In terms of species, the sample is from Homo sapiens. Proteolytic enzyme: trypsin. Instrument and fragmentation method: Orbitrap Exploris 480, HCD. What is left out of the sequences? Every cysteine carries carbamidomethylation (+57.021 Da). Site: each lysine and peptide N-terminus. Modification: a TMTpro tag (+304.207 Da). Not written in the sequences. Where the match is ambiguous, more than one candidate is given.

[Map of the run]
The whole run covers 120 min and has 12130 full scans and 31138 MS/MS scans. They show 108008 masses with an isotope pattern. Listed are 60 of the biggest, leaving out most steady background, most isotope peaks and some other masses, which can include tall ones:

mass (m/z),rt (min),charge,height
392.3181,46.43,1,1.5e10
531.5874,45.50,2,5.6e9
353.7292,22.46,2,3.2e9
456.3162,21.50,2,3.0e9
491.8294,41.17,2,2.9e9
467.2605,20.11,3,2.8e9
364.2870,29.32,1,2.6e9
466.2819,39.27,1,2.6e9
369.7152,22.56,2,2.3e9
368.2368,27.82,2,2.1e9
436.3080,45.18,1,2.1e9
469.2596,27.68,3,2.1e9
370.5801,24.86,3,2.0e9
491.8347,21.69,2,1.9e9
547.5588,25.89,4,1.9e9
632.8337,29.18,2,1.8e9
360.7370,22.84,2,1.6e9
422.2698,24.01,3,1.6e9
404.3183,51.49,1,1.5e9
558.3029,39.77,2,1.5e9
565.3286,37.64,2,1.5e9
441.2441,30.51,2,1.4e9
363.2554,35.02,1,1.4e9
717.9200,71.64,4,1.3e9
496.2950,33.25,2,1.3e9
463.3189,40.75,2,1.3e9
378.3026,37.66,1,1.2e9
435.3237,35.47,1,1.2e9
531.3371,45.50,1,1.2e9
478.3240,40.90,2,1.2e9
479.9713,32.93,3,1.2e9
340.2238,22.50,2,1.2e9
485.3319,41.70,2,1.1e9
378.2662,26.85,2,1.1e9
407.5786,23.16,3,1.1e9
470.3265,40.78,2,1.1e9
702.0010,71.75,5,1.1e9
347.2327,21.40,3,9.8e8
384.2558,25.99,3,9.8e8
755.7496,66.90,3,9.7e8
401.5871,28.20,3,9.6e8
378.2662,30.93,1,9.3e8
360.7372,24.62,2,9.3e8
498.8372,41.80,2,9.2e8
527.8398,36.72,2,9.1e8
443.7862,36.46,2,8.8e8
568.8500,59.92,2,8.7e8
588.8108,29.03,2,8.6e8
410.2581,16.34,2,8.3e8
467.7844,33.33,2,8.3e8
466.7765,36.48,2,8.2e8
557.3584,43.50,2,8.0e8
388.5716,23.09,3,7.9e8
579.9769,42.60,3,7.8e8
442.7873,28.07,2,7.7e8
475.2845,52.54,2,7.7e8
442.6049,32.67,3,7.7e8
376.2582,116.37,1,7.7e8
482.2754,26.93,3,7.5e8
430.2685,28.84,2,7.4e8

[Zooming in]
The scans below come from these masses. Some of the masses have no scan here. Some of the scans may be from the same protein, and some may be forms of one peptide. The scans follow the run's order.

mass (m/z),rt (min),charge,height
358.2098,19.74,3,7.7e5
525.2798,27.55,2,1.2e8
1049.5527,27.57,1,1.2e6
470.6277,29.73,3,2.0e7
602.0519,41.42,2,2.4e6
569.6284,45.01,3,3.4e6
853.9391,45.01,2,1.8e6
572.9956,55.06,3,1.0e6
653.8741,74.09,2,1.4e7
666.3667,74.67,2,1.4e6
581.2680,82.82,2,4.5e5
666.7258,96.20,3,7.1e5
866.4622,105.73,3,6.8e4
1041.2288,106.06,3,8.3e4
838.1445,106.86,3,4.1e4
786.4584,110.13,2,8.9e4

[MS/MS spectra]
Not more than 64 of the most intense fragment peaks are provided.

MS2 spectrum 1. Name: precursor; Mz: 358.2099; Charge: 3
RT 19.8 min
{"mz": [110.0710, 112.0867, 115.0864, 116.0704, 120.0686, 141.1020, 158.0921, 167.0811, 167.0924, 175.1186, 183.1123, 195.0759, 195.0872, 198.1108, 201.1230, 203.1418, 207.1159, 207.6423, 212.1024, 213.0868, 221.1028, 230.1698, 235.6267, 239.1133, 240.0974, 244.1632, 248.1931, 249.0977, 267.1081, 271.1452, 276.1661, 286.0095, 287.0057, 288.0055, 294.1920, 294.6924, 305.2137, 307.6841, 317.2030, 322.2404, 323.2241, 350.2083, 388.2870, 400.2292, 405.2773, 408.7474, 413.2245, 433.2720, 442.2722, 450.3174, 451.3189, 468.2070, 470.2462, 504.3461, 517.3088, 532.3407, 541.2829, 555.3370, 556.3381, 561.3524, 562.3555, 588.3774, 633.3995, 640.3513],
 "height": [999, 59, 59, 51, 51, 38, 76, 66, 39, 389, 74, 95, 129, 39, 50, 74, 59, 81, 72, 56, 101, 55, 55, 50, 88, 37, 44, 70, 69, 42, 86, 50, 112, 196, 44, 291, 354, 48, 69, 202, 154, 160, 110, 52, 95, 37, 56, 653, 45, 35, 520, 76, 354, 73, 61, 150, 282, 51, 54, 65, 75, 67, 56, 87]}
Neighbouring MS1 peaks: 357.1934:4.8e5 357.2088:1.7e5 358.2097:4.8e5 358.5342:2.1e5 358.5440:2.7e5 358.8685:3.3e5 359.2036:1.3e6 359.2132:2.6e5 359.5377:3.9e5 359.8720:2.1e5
Identified fragments: 110.0710 -> imm H; 112.0867 -> imm R-NH3; 158.0921 -> y1-NH3; 167.0924 -> int. GH-CO; 175.1186 -> y1; 195.0872 -> int. GH; 198.1108 -> y3-H2O++; 207.1159 -> y3++; 221.1028 -> int. HT-H2O; 235.6267 -> y4++; 239.1133 -> int. HT; 271.1452 -> y5++; 276.1661 -> y2; 305.2137 -> intact tag; 405.2773 -> a1; 413.2245 -> y3; 433.2720 -> b1; 470.2462 -> y4; 504.3461 -> a2; 532.3407 -> b2; 541.2829 -> y5; 640.3513 -> y6
Peptide matches:
1. QVAGHTR, probability 0.99

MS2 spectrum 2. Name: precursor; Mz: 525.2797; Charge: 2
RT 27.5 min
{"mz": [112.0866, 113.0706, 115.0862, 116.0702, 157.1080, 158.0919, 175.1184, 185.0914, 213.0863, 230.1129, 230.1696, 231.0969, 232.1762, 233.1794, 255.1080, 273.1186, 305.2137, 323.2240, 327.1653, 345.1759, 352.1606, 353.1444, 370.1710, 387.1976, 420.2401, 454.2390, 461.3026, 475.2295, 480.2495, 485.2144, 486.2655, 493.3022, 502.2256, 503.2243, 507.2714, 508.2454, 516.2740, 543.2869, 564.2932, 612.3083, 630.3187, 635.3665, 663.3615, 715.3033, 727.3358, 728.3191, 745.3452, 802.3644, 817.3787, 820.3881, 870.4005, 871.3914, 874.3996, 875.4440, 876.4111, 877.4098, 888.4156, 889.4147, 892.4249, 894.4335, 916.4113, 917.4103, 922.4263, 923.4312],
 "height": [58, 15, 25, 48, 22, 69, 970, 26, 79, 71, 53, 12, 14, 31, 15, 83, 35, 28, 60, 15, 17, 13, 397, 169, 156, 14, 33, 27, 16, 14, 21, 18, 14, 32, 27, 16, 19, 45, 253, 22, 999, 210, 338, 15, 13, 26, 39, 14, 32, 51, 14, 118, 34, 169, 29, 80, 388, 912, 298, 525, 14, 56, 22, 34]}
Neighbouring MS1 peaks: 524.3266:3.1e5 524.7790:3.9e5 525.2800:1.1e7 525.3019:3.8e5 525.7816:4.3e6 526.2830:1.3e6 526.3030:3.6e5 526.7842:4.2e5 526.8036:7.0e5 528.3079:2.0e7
Identified fragments: 112.0866 -> imm R-NH3; 157.1080 -> y1-H2O; 158.0919 -> y1-NH3; 175.1184 -> y1; 185.0914 -> int. PD-CO; 213.0863 -> int. PD; 273.1186 -> y2-NH3; 305.2137 -> intact tag; 370.1710 -> y3-NH3; 387.1976 -> y3; 420.2401 -> b1; 486.2655 -> y4; 507.2714 -> b2; 516.2740 -> precursor-H2O++; 543.2869 -> y5; 564.2932 -> b3; 612.3083 -> y6-H2O; 630.3187 -> y6; 635.3665 -> a4; 663.3615 -> b4; 875.4440 -> b6
Peptide matches:
1. DSGVPDR, probability 0.98

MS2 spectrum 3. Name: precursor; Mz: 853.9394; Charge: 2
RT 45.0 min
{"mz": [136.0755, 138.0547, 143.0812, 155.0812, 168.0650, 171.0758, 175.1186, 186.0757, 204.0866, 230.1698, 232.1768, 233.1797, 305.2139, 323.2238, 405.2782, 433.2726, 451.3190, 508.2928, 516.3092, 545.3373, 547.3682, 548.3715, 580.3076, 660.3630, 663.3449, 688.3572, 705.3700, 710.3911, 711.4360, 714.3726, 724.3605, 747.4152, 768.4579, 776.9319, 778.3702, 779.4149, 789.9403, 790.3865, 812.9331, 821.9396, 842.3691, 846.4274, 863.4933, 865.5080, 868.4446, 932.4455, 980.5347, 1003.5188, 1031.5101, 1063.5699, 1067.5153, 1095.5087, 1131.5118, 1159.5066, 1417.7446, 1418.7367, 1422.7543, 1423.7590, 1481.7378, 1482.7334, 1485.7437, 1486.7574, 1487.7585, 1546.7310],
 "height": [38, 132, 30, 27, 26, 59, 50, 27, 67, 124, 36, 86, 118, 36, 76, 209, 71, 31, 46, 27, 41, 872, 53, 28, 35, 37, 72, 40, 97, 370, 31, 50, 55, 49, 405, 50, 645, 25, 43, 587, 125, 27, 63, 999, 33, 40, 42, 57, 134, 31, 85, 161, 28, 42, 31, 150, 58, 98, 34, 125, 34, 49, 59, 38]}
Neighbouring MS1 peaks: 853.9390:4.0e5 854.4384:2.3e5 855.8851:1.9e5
Identified fragments: 136.0755 -> imm Y; 305.2139 -> intact tag; 405.2782 -> a1; 433.2726 -> b1; 451.3190 -> y1; 516.3092 -> b2-CH4SO; 548.3715 -> y2; 580.3076 -> b2; 663.3449 -> b3-CH4SO; 711.4360 -> y3; 768.4579 -> y4; 778.3702 -> b4-CH4SO; 821.9396 -> precursor-CH4SO++; 842.3691 -> b4; 865.5080 -> y5; 932.4455 -> b6-CH4SO; 980.5347 -> y6; 1063.5699 -> y7-CH4SO; 1095.5087 -> b7-CH4SO; 1131.5118 -> a7; 1159.5066 -> b7
Peptide matches:
1. QM[Oxidation]M[Oxidation]DPGYPK, probability 0.99

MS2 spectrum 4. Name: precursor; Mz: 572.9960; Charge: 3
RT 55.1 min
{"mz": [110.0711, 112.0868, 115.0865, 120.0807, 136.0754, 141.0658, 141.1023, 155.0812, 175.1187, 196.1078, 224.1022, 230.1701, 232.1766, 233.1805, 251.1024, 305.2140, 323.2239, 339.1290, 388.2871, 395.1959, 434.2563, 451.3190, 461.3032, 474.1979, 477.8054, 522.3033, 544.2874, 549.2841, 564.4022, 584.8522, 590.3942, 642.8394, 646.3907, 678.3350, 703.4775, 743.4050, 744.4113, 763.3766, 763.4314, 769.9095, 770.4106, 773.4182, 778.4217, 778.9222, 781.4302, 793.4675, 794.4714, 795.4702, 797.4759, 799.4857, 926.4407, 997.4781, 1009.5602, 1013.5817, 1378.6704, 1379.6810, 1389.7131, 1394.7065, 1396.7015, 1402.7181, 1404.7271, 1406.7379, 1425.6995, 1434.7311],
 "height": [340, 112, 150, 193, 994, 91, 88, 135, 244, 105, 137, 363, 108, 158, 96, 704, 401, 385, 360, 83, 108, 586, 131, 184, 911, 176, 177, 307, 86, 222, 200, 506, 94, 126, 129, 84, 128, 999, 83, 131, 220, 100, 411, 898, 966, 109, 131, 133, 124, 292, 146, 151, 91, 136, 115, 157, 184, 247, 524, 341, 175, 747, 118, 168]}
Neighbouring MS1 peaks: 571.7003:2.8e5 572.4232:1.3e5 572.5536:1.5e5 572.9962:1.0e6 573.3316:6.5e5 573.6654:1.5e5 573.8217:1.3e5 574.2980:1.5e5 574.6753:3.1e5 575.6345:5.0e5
Identified fragments: 112.0868 -> imm R-NH3; 136.0754 -> imm Y; 305.2140 -> intact tag; 434.2563 -> b1; 451.3190 -> y1; 477.8054 -> y5++; 549.2841 -> b2; 584.8522 -> y7++; 590.3942 -> y2-NH3; 703.4775 -> y3-NH3; 763.3766 -> b4; 926.4407 -> b5; 997.4781 -> b6
Peptide matches:
1. EDVDYAIRK, probability 0.99

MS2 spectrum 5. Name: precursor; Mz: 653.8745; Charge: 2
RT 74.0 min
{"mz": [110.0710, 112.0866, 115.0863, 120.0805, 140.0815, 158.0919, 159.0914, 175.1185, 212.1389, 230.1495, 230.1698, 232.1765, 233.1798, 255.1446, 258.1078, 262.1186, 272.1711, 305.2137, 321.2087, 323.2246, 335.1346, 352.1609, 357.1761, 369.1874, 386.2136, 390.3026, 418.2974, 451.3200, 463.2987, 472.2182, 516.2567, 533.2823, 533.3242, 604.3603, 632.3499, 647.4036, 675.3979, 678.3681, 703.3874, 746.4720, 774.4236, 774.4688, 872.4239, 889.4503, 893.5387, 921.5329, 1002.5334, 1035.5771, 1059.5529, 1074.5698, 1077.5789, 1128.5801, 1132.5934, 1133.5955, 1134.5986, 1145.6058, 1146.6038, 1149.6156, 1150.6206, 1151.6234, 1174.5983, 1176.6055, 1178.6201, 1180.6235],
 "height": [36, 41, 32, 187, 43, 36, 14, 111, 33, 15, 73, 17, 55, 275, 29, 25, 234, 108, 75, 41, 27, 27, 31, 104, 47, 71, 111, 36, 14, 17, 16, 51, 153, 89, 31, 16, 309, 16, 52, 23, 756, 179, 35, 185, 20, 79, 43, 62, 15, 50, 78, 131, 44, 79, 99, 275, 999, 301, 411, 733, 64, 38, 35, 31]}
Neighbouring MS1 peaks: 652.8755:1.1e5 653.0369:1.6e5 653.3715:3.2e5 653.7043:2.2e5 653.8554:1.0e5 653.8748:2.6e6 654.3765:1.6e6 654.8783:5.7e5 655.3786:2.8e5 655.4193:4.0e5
Identified fragments: 112.0866 -> imm R-NH3; 120.0805 -> imm F; 158.0919 -> y1-NH3; 175.1185 -> y1; 255.1446 -> y2-NH3; 258.1078 -> int. DAA; 262.1186 -> int. FN; 272.1711 -> y2; 305.2137 -> intact tag; 357.1761 -> int. DAAV; 369.1874 -> y3-NH3; 386.2136 -> y3; 390.3026 -> a1; 418.2974 -> b1; 516.2567 -> y4-NH3; 533.2823 -> y4; 533.3242 -> b2; 604.3603 -> b3; 632.3499 -> y5; 647.4036 -> a4; 675.3979 -> b4; 703.3874 -> y6; 746.4720 -> a5; 774.4236 -> y7; 774.4688 -> b5; 872.4239 -> y8-NH3; 889.4503 -> y8; 893.5387 -> a6; 921.5329 -> b6; 1035.5771 -> b7
Peptide matches:
1. IDAAVFNPR, probability 0.99

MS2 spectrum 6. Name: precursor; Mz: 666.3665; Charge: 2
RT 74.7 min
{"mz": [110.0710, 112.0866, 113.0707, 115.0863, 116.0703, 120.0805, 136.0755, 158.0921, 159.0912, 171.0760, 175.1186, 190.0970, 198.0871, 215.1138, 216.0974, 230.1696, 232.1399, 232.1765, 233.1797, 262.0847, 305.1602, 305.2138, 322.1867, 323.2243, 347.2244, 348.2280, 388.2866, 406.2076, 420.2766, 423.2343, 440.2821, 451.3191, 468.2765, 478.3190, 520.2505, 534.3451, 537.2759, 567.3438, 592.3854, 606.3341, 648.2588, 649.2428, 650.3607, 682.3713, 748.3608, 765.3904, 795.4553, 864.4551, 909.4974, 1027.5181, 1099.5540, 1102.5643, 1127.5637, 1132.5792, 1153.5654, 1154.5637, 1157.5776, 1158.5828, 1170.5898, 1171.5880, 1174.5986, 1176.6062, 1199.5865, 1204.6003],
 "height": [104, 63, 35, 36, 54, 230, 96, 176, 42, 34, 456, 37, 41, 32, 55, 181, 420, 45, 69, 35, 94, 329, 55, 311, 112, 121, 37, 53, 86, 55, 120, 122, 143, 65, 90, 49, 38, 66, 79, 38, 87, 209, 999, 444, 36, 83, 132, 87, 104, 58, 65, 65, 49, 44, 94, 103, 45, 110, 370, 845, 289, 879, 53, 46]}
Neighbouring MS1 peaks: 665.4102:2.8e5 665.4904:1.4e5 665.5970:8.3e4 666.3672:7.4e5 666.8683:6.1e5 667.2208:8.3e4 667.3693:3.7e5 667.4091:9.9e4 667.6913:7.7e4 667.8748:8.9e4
Identified fragments: 112.0866 -> imm R-NH3; 120.0805 -> imm F; 136.0755 -> imm Y; 158.0921 -> y1-NH3; 175.1186 -> y1; 305.1602 -> y2-NH3; 305.2138 -> intact tag; 322.1867 -> y2; 406.2076 -> y3-NH3; 423.2343 -> y3; 440.2821 -> a1; 468.2765 -> b1; 520.2505 -> y4-NH3; 537.2759 -> y4; 567.3438 -> b2; 650.3607 -> y5; 682.3713 -> b3; 748.3608 -> y6-NH3; 765.3904 -> y6; 795.4553 -> b4; 864.4551 -> y7; 909.4974 -> b5
Peptide matches:
1. YVDINTFR, probability 0.99

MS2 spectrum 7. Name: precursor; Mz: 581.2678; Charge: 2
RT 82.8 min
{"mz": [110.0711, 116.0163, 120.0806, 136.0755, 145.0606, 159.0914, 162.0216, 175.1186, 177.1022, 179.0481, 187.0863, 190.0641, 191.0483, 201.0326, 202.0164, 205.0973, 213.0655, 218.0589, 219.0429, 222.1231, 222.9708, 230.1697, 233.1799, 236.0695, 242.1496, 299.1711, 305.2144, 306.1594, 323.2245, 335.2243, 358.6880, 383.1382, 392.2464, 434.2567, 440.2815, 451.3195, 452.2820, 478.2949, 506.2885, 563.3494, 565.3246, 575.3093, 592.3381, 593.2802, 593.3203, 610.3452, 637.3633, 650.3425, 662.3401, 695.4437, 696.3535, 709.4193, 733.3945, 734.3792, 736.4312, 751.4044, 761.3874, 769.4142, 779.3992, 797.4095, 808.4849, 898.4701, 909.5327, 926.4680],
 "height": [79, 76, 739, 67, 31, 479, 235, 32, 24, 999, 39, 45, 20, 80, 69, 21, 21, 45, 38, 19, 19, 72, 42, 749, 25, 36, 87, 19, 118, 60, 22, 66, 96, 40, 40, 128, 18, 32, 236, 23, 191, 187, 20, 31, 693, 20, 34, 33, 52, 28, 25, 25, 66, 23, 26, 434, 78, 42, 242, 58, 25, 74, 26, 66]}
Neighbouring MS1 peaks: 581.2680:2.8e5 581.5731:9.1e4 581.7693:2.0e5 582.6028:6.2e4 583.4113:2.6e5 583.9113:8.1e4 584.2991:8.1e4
Identified fragments: 120.0806 -> imm F; 159.0914 -> imm W; 177.1022 -> int. FG-CO; 179.0481 -> y1; 205.0973 -> int. FG; 218.0589 -> y2-H2O; 236.0695 -> y2; 305.2144 -> intact tag; 383.1382 -> y3; 392.2464 -> b1; 478.2949 -> a2; 506.2885 -> b2; 565.3246 -> a3; 575.3093 -> b3-H2O; 593.3203 -> b3; 751.4044 -> a4; 761.3874 -> b4-H2O; 779.3992 -> b4; 898.4701 -> a5; 926.4680 -> b5
Peptide matches:
1. SNSWFGC, probability 0.98

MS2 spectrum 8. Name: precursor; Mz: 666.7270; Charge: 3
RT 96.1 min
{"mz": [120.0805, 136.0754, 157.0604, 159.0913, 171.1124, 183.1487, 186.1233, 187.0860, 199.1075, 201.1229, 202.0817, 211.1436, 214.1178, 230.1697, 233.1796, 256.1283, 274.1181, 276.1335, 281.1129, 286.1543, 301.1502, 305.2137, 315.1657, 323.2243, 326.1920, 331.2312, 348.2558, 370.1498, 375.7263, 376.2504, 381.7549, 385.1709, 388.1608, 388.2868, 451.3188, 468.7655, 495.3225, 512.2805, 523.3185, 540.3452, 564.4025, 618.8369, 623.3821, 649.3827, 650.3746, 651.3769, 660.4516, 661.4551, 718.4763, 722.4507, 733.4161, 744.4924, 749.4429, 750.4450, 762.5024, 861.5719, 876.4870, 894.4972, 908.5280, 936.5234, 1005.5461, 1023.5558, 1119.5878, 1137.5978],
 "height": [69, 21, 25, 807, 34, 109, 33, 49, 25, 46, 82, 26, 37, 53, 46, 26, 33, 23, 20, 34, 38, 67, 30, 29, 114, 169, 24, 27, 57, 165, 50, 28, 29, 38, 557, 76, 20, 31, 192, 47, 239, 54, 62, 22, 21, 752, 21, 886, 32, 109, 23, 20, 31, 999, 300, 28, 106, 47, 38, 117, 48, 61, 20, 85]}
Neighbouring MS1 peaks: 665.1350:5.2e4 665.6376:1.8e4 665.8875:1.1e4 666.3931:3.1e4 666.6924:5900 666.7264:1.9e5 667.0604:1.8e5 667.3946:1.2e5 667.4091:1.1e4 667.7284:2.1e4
Identified fragments: 120.0805 -> imm F; 159.0913 -> imm W; 171.1124 -> int. TP-CO; 183.1487 -> int. PL-CO; 186.1233 -> int. NV-CO; 199.1075 -> int. TP; 201.1229 -> int. VT; 202.0817 -> int. SN; 211.1436 -> int. PL; 214.1178 -> int. NV; 274.1181 -> int. WS; 276.1335 -> int. FQ; 286.1543 -> int. VW; 301.1502 -> int. SNV; 305.2137 -> intact tag; 315.1657 -> int. NVT; 331.2312 -> y3++; 348.2558 -> a1; 370.1498 -> int. WSN-H2O; 376.2504 -> b1; 381.7549 -> y4++; 388.1608 -> int. WSN; 451.3188 -> y1; 495.3225 -> a2; 523.3185 -> b2; 564.4025 -> y2; 623.3821 -> a3; 651.3769 -> b3; 661.4551 -> y3; 722.4507 -> a4; 733.4161 -> b4-NH3; 744.4924 -> y4-H2O; 750.4450 -> b4; 762.5024 -> y4; 861.5719 -> y5; 908.5280 -> a5; 936.5234 -> b5; 1005.5461 -> b6-H2O; 1023.5558 -> b6; 1119.5878 -> b7-H2O; 1137.5978 -> b7
Peptide matches:
1. AFQVWSNVTPLK, probability 0.99

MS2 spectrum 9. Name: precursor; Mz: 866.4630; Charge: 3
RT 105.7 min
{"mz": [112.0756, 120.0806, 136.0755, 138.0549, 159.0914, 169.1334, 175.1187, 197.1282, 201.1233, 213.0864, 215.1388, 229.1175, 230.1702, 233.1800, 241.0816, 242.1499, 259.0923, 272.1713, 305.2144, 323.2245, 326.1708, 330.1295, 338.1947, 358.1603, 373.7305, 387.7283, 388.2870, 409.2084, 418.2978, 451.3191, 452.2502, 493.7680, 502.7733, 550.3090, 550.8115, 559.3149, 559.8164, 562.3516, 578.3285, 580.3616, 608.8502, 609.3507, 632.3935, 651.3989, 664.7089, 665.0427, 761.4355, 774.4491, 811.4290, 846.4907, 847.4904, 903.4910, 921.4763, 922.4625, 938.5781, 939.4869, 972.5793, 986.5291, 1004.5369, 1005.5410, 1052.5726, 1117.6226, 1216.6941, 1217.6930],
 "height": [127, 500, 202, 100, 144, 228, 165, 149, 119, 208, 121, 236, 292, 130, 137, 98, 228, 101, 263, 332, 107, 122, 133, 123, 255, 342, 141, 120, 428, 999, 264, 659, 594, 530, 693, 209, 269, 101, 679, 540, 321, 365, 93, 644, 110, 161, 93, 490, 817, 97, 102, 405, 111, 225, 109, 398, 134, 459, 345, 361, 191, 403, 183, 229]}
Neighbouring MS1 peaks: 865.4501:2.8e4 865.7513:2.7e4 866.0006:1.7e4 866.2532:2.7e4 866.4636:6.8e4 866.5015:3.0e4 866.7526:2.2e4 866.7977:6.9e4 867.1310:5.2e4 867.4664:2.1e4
Identified fragments: 169.1334 -> int. PV-CO; 197.1282 -> int. PV; 201.1233 -> int. VE-CO; 215.1388 -> int. TL; 229.1175 -> int. VE; 241.0816 -> int. EE-H2O; 242.1499 -> int. IQ; 259.0923 -> int. EE; 305.2144 -> intact tag; 326.1708 -> int. PVE; 330.1295 -> int. EEA; 358.1603 -> int. VEE; 418.2978 -> b1; 451.3191 -> y1; 562.3516 -> y2-H2O; 578.3285 -> b2; 580.3616 -> y2; 651.3989 -> y3; 774.4491 -> b4; 811.4290 -> y4; 903.4910 -> b5; 921.4763 -> y5-H2O; 922.4625 -> y5-NH3; 939.4869 -> y5; 986.5291 -> b6-H2O; 1004.5369 -> b6; 1005.5410 -> b6 isotope; 1052.5726 -> y6; 1117.6226 -> b7; 1216.6941 -> b8; 1217.6930 -> b8 isotope
Peptide matches:
1. ICPVETLVEEAIQCAEK, probability 0.99

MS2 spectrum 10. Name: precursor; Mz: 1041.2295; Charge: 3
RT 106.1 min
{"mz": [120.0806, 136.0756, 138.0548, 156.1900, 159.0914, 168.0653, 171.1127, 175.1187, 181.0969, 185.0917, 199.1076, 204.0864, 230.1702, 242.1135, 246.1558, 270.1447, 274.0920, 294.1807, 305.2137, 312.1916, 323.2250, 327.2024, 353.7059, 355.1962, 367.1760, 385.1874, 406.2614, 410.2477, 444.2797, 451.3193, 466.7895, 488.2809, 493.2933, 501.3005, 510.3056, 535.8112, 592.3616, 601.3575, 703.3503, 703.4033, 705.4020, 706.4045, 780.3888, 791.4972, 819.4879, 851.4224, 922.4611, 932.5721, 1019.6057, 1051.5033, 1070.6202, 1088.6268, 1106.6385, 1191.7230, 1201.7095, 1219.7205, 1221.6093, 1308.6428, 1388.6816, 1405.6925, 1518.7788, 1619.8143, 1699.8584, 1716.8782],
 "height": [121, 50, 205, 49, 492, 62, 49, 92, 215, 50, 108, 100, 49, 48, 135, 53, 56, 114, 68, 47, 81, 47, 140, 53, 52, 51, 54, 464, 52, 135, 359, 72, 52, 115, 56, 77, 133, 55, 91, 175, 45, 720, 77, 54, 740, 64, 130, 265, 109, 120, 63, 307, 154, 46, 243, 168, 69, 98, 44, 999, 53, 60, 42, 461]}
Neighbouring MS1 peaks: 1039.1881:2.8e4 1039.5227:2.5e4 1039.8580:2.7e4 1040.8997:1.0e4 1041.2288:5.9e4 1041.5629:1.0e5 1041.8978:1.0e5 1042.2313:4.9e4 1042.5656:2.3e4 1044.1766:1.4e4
Identified fragments: 136.0756 -> imm Y; 159.0914 -> imm W; 171.1127 -> int. GI; 175.1187 -> y1; 181.0969 -> int. PT-H2O; 185.0917 -> int. PS; 199.1076 -> int. PT; 242.1135 -> int. PSG; 246.1558 -> y2; 294.1807 -> int. PTL-H2O; 305.2137 -> intact tag; 312.1916 -> int. PTL; 327.2024 -> int. VNL; 355.1962 -> int. LPSG; 367.1760 -> int. WPT-H2O; 385.1874 -> int. WPT; 406.2614 -> b1; 488.2809 -> y4; 493.2933 -> b2; 592.3616 -> b3; 703.3503 -> y13++; 706.4045 -> b4; 780.3888 -> y6; 791.4972 -> a5; 819.4879 -> b5; 851.4224 -> y7; 922.4611 -> y8; 932.5721 -> b6; 1019.6057 -> b7; 1051.5033 -> y9; 1088.6268 -> b8-H2O; 1106.6385 -> b8; 1191.7230 -> a9; 1201.7095 -> b9-H2O; 1219.7205 -> b9; 1221.6093 -> y11; 1308.6428 -> y12; 1405.6925 -> y13; 1518.7788 -> y14; 1619.8143 -> y15; 1699.8584 -> y16-NH3; 1716.8782 -> y16
Peptide matches:
1. TSVNLISSLWPTLPSGIEAAYEIEAR, probability 0.99

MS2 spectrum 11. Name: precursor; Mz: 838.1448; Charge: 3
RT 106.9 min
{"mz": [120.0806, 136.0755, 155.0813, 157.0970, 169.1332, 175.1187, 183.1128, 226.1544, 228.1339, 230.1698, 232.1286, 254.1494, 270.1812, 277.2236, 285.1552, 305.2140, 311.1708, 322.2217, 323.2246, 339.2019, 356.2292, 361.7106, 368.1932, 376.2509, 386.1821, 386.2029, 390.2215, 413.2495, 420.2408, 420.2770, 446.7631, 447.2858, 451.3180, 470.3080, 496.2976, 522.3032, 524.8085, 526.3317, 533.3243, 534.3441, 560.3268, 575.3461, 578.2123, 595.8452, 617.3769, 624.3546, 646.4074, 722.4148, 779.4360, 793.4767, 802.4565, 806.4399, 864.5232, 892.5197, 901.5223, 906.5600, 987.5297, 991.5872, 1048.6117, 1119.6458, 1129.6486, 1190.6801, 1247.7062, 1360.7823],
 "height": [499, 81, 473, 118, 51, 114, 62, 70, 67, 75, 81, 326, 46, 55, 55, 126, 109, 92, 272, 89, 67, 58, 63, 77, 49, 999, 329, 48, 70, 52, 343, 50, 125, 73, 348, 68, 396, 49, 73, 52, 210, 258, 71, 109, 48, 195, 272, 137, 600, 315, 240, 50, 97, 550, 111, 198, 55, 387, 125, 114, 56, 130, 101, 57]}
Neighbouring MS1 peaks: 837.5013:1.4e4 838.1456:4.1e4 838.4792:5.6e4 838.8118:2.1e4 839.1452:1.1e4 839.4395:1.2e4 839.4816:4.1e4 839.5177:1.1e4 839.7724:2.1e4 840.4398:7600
Identified fragments: 120.0806 -> imm F; 228.1339 -> int. VGA; 232.1286 -> y3; 254.1494 -> int. GVP; 270.1812 -> int. GLV; 285.1552 -> int. GLGG; 305.2140 -> intact tag; 311.1708 -> int. GVPG; 376.2509 -> b1; 386.2029 -> y5; 447.2858 -> b2; 575.3461 -> b3; 722.4148 -> b4; 779.4360 -> b5; 864.5232 -> a6; 892.5197 -> b6; 991.5872 -> b7; 1048.6117 -> b8; 1119.6458 -> b9; 1190.6801 -> b10; 1247.7062 -> b11; 1360.7823 -> b12
Peptide matches:
1. AAQFGLVGAAGLGGLGVGGLGVPGVGG, probability 0.99

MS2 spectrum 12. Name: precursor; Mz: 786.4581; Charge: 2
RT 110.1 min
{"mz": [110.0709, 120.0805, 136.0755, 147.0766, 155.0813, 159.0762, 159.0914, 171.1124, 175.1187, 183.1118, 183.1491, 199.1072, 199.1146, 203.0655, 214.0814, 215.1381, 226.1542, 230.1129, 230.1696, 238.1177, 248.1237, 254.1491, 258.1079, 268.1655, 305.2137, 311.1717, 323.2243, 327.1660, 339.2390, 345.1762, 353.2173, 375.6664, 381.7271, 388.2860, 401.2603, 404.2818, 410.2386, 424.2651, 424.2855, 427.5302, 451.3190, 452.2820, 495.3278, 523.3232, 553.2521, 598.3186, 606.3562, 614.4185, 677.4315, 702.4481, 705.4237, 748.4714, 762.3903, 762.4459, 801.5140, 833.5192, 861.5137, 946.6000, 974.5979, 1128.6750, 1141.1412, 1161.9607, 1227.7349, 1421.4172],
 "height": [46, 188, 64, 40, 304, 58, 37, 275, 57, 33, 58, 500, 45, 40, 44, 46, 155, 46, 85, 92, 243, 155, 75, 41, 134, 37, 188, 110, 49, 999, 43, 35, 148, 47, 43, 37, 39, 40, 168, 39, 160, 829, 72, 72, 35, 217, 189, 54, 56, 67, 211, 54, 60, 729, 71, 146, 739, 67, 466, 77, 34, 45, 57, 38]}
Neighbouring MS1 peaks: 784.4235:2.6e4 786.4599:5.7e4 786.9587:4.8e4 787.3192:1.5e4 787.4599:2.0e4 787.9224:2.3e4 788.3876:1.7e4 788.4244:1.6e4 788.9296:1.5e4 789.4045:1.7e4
Identified fragments: 120.0805 -> imm F; 147.0766 -> y2; 155.0813 -> int. PG; 159.0762 -> int. TG; 171.1124 -> int. PT-CO; 199.1072 -> int. PT; 230.1129 -> y3-H2O; 248.1237 -> y3; 254.1491 -> int. PGV; 268.1655 -> int. LPG; 305.2137 -> intact tag; 311.1717 -> int. PGVG; 327.1660 -> y4-H2O; 345.1762 -> y4; 410.2386 -> int. PGVGV; 424.2855 -> a1; 452.2820 -> b1; 523.3232 -> int. PGVGVL; 598.3186 -> y7; 606.3562 -> b3; 677.4315 -> a4; 705.4237 -> b4; 762.4459 -> b5; 833.5192 -> a6; 861.5137 -> b6; 946.6000 -> a7; 974.5979 -> b7; 1128.6750 -> b9; 1227.7349 -> b10
Peptide matches:
1. FPGVGVLPGVPTGA, probability 0.99

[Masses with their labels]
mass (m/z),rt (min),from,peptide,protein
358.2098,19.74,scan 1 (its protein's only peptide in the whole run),QVAGHTR,SMPD4 (rests on one peptide)
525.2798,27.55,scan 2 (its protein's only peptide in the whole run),DSGVPDR,IGKV2D-30 (or a close relative) (rests on one peptide)
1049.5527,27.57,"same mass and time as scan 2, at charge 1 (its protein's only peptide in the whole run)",DSGVPDR,IGKV2D-30 (or a close relative) (rests on one peptide)
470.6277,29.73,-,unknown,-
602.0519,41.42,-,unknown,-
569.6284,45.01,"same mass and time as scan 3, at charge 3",QM[Oxidation]M[Oxidation]DPGYPK,MMP12
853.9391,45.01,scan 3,QM[Oxidation]M[Oxidation]DPGYPK,MMP12
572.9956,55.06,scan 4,EDVDYAIRK,MMP12
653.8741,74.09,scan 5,IDAAVFNPR,MMP12
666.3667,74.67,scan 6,YVDINTFR,MMP12
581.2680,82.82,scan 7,SNSWFGC,MMP12
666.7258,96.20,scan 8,AFQVWSNVTPLK,MMP12
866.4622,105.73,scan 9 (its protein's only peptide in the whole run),ICPVETLVEEAIQCAEK,ECHS1 (rests on one peptide)
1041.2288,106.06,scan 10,TSVNLISSLWPTLPSGIEAAYEIEAR,MMP12
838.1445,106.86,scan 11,AAQFGLVGAAGLGGLGVGGLGVPGVGG,ELN (or a close relative)
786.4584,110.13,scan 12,FPGVGVLPGVPTGA,ELN (or a close relative)

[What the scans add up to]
- Scans 3, 4, 5, 6, 7, 8 and 10: 7 peptides of Macrophage metalloelastase (MMP12, P39900). These scans cover residues 128-148, 242-249, 316-341, 380-388, 408-416 and 464-470 of its 470 residues.
- Scans 11 and 12: 2 peptides of Isoform 1 of Elastin (ELN, P15502-1). These scans cover residues 160-173 and 642-668 of its 730 residues. Each could also come from a close relative.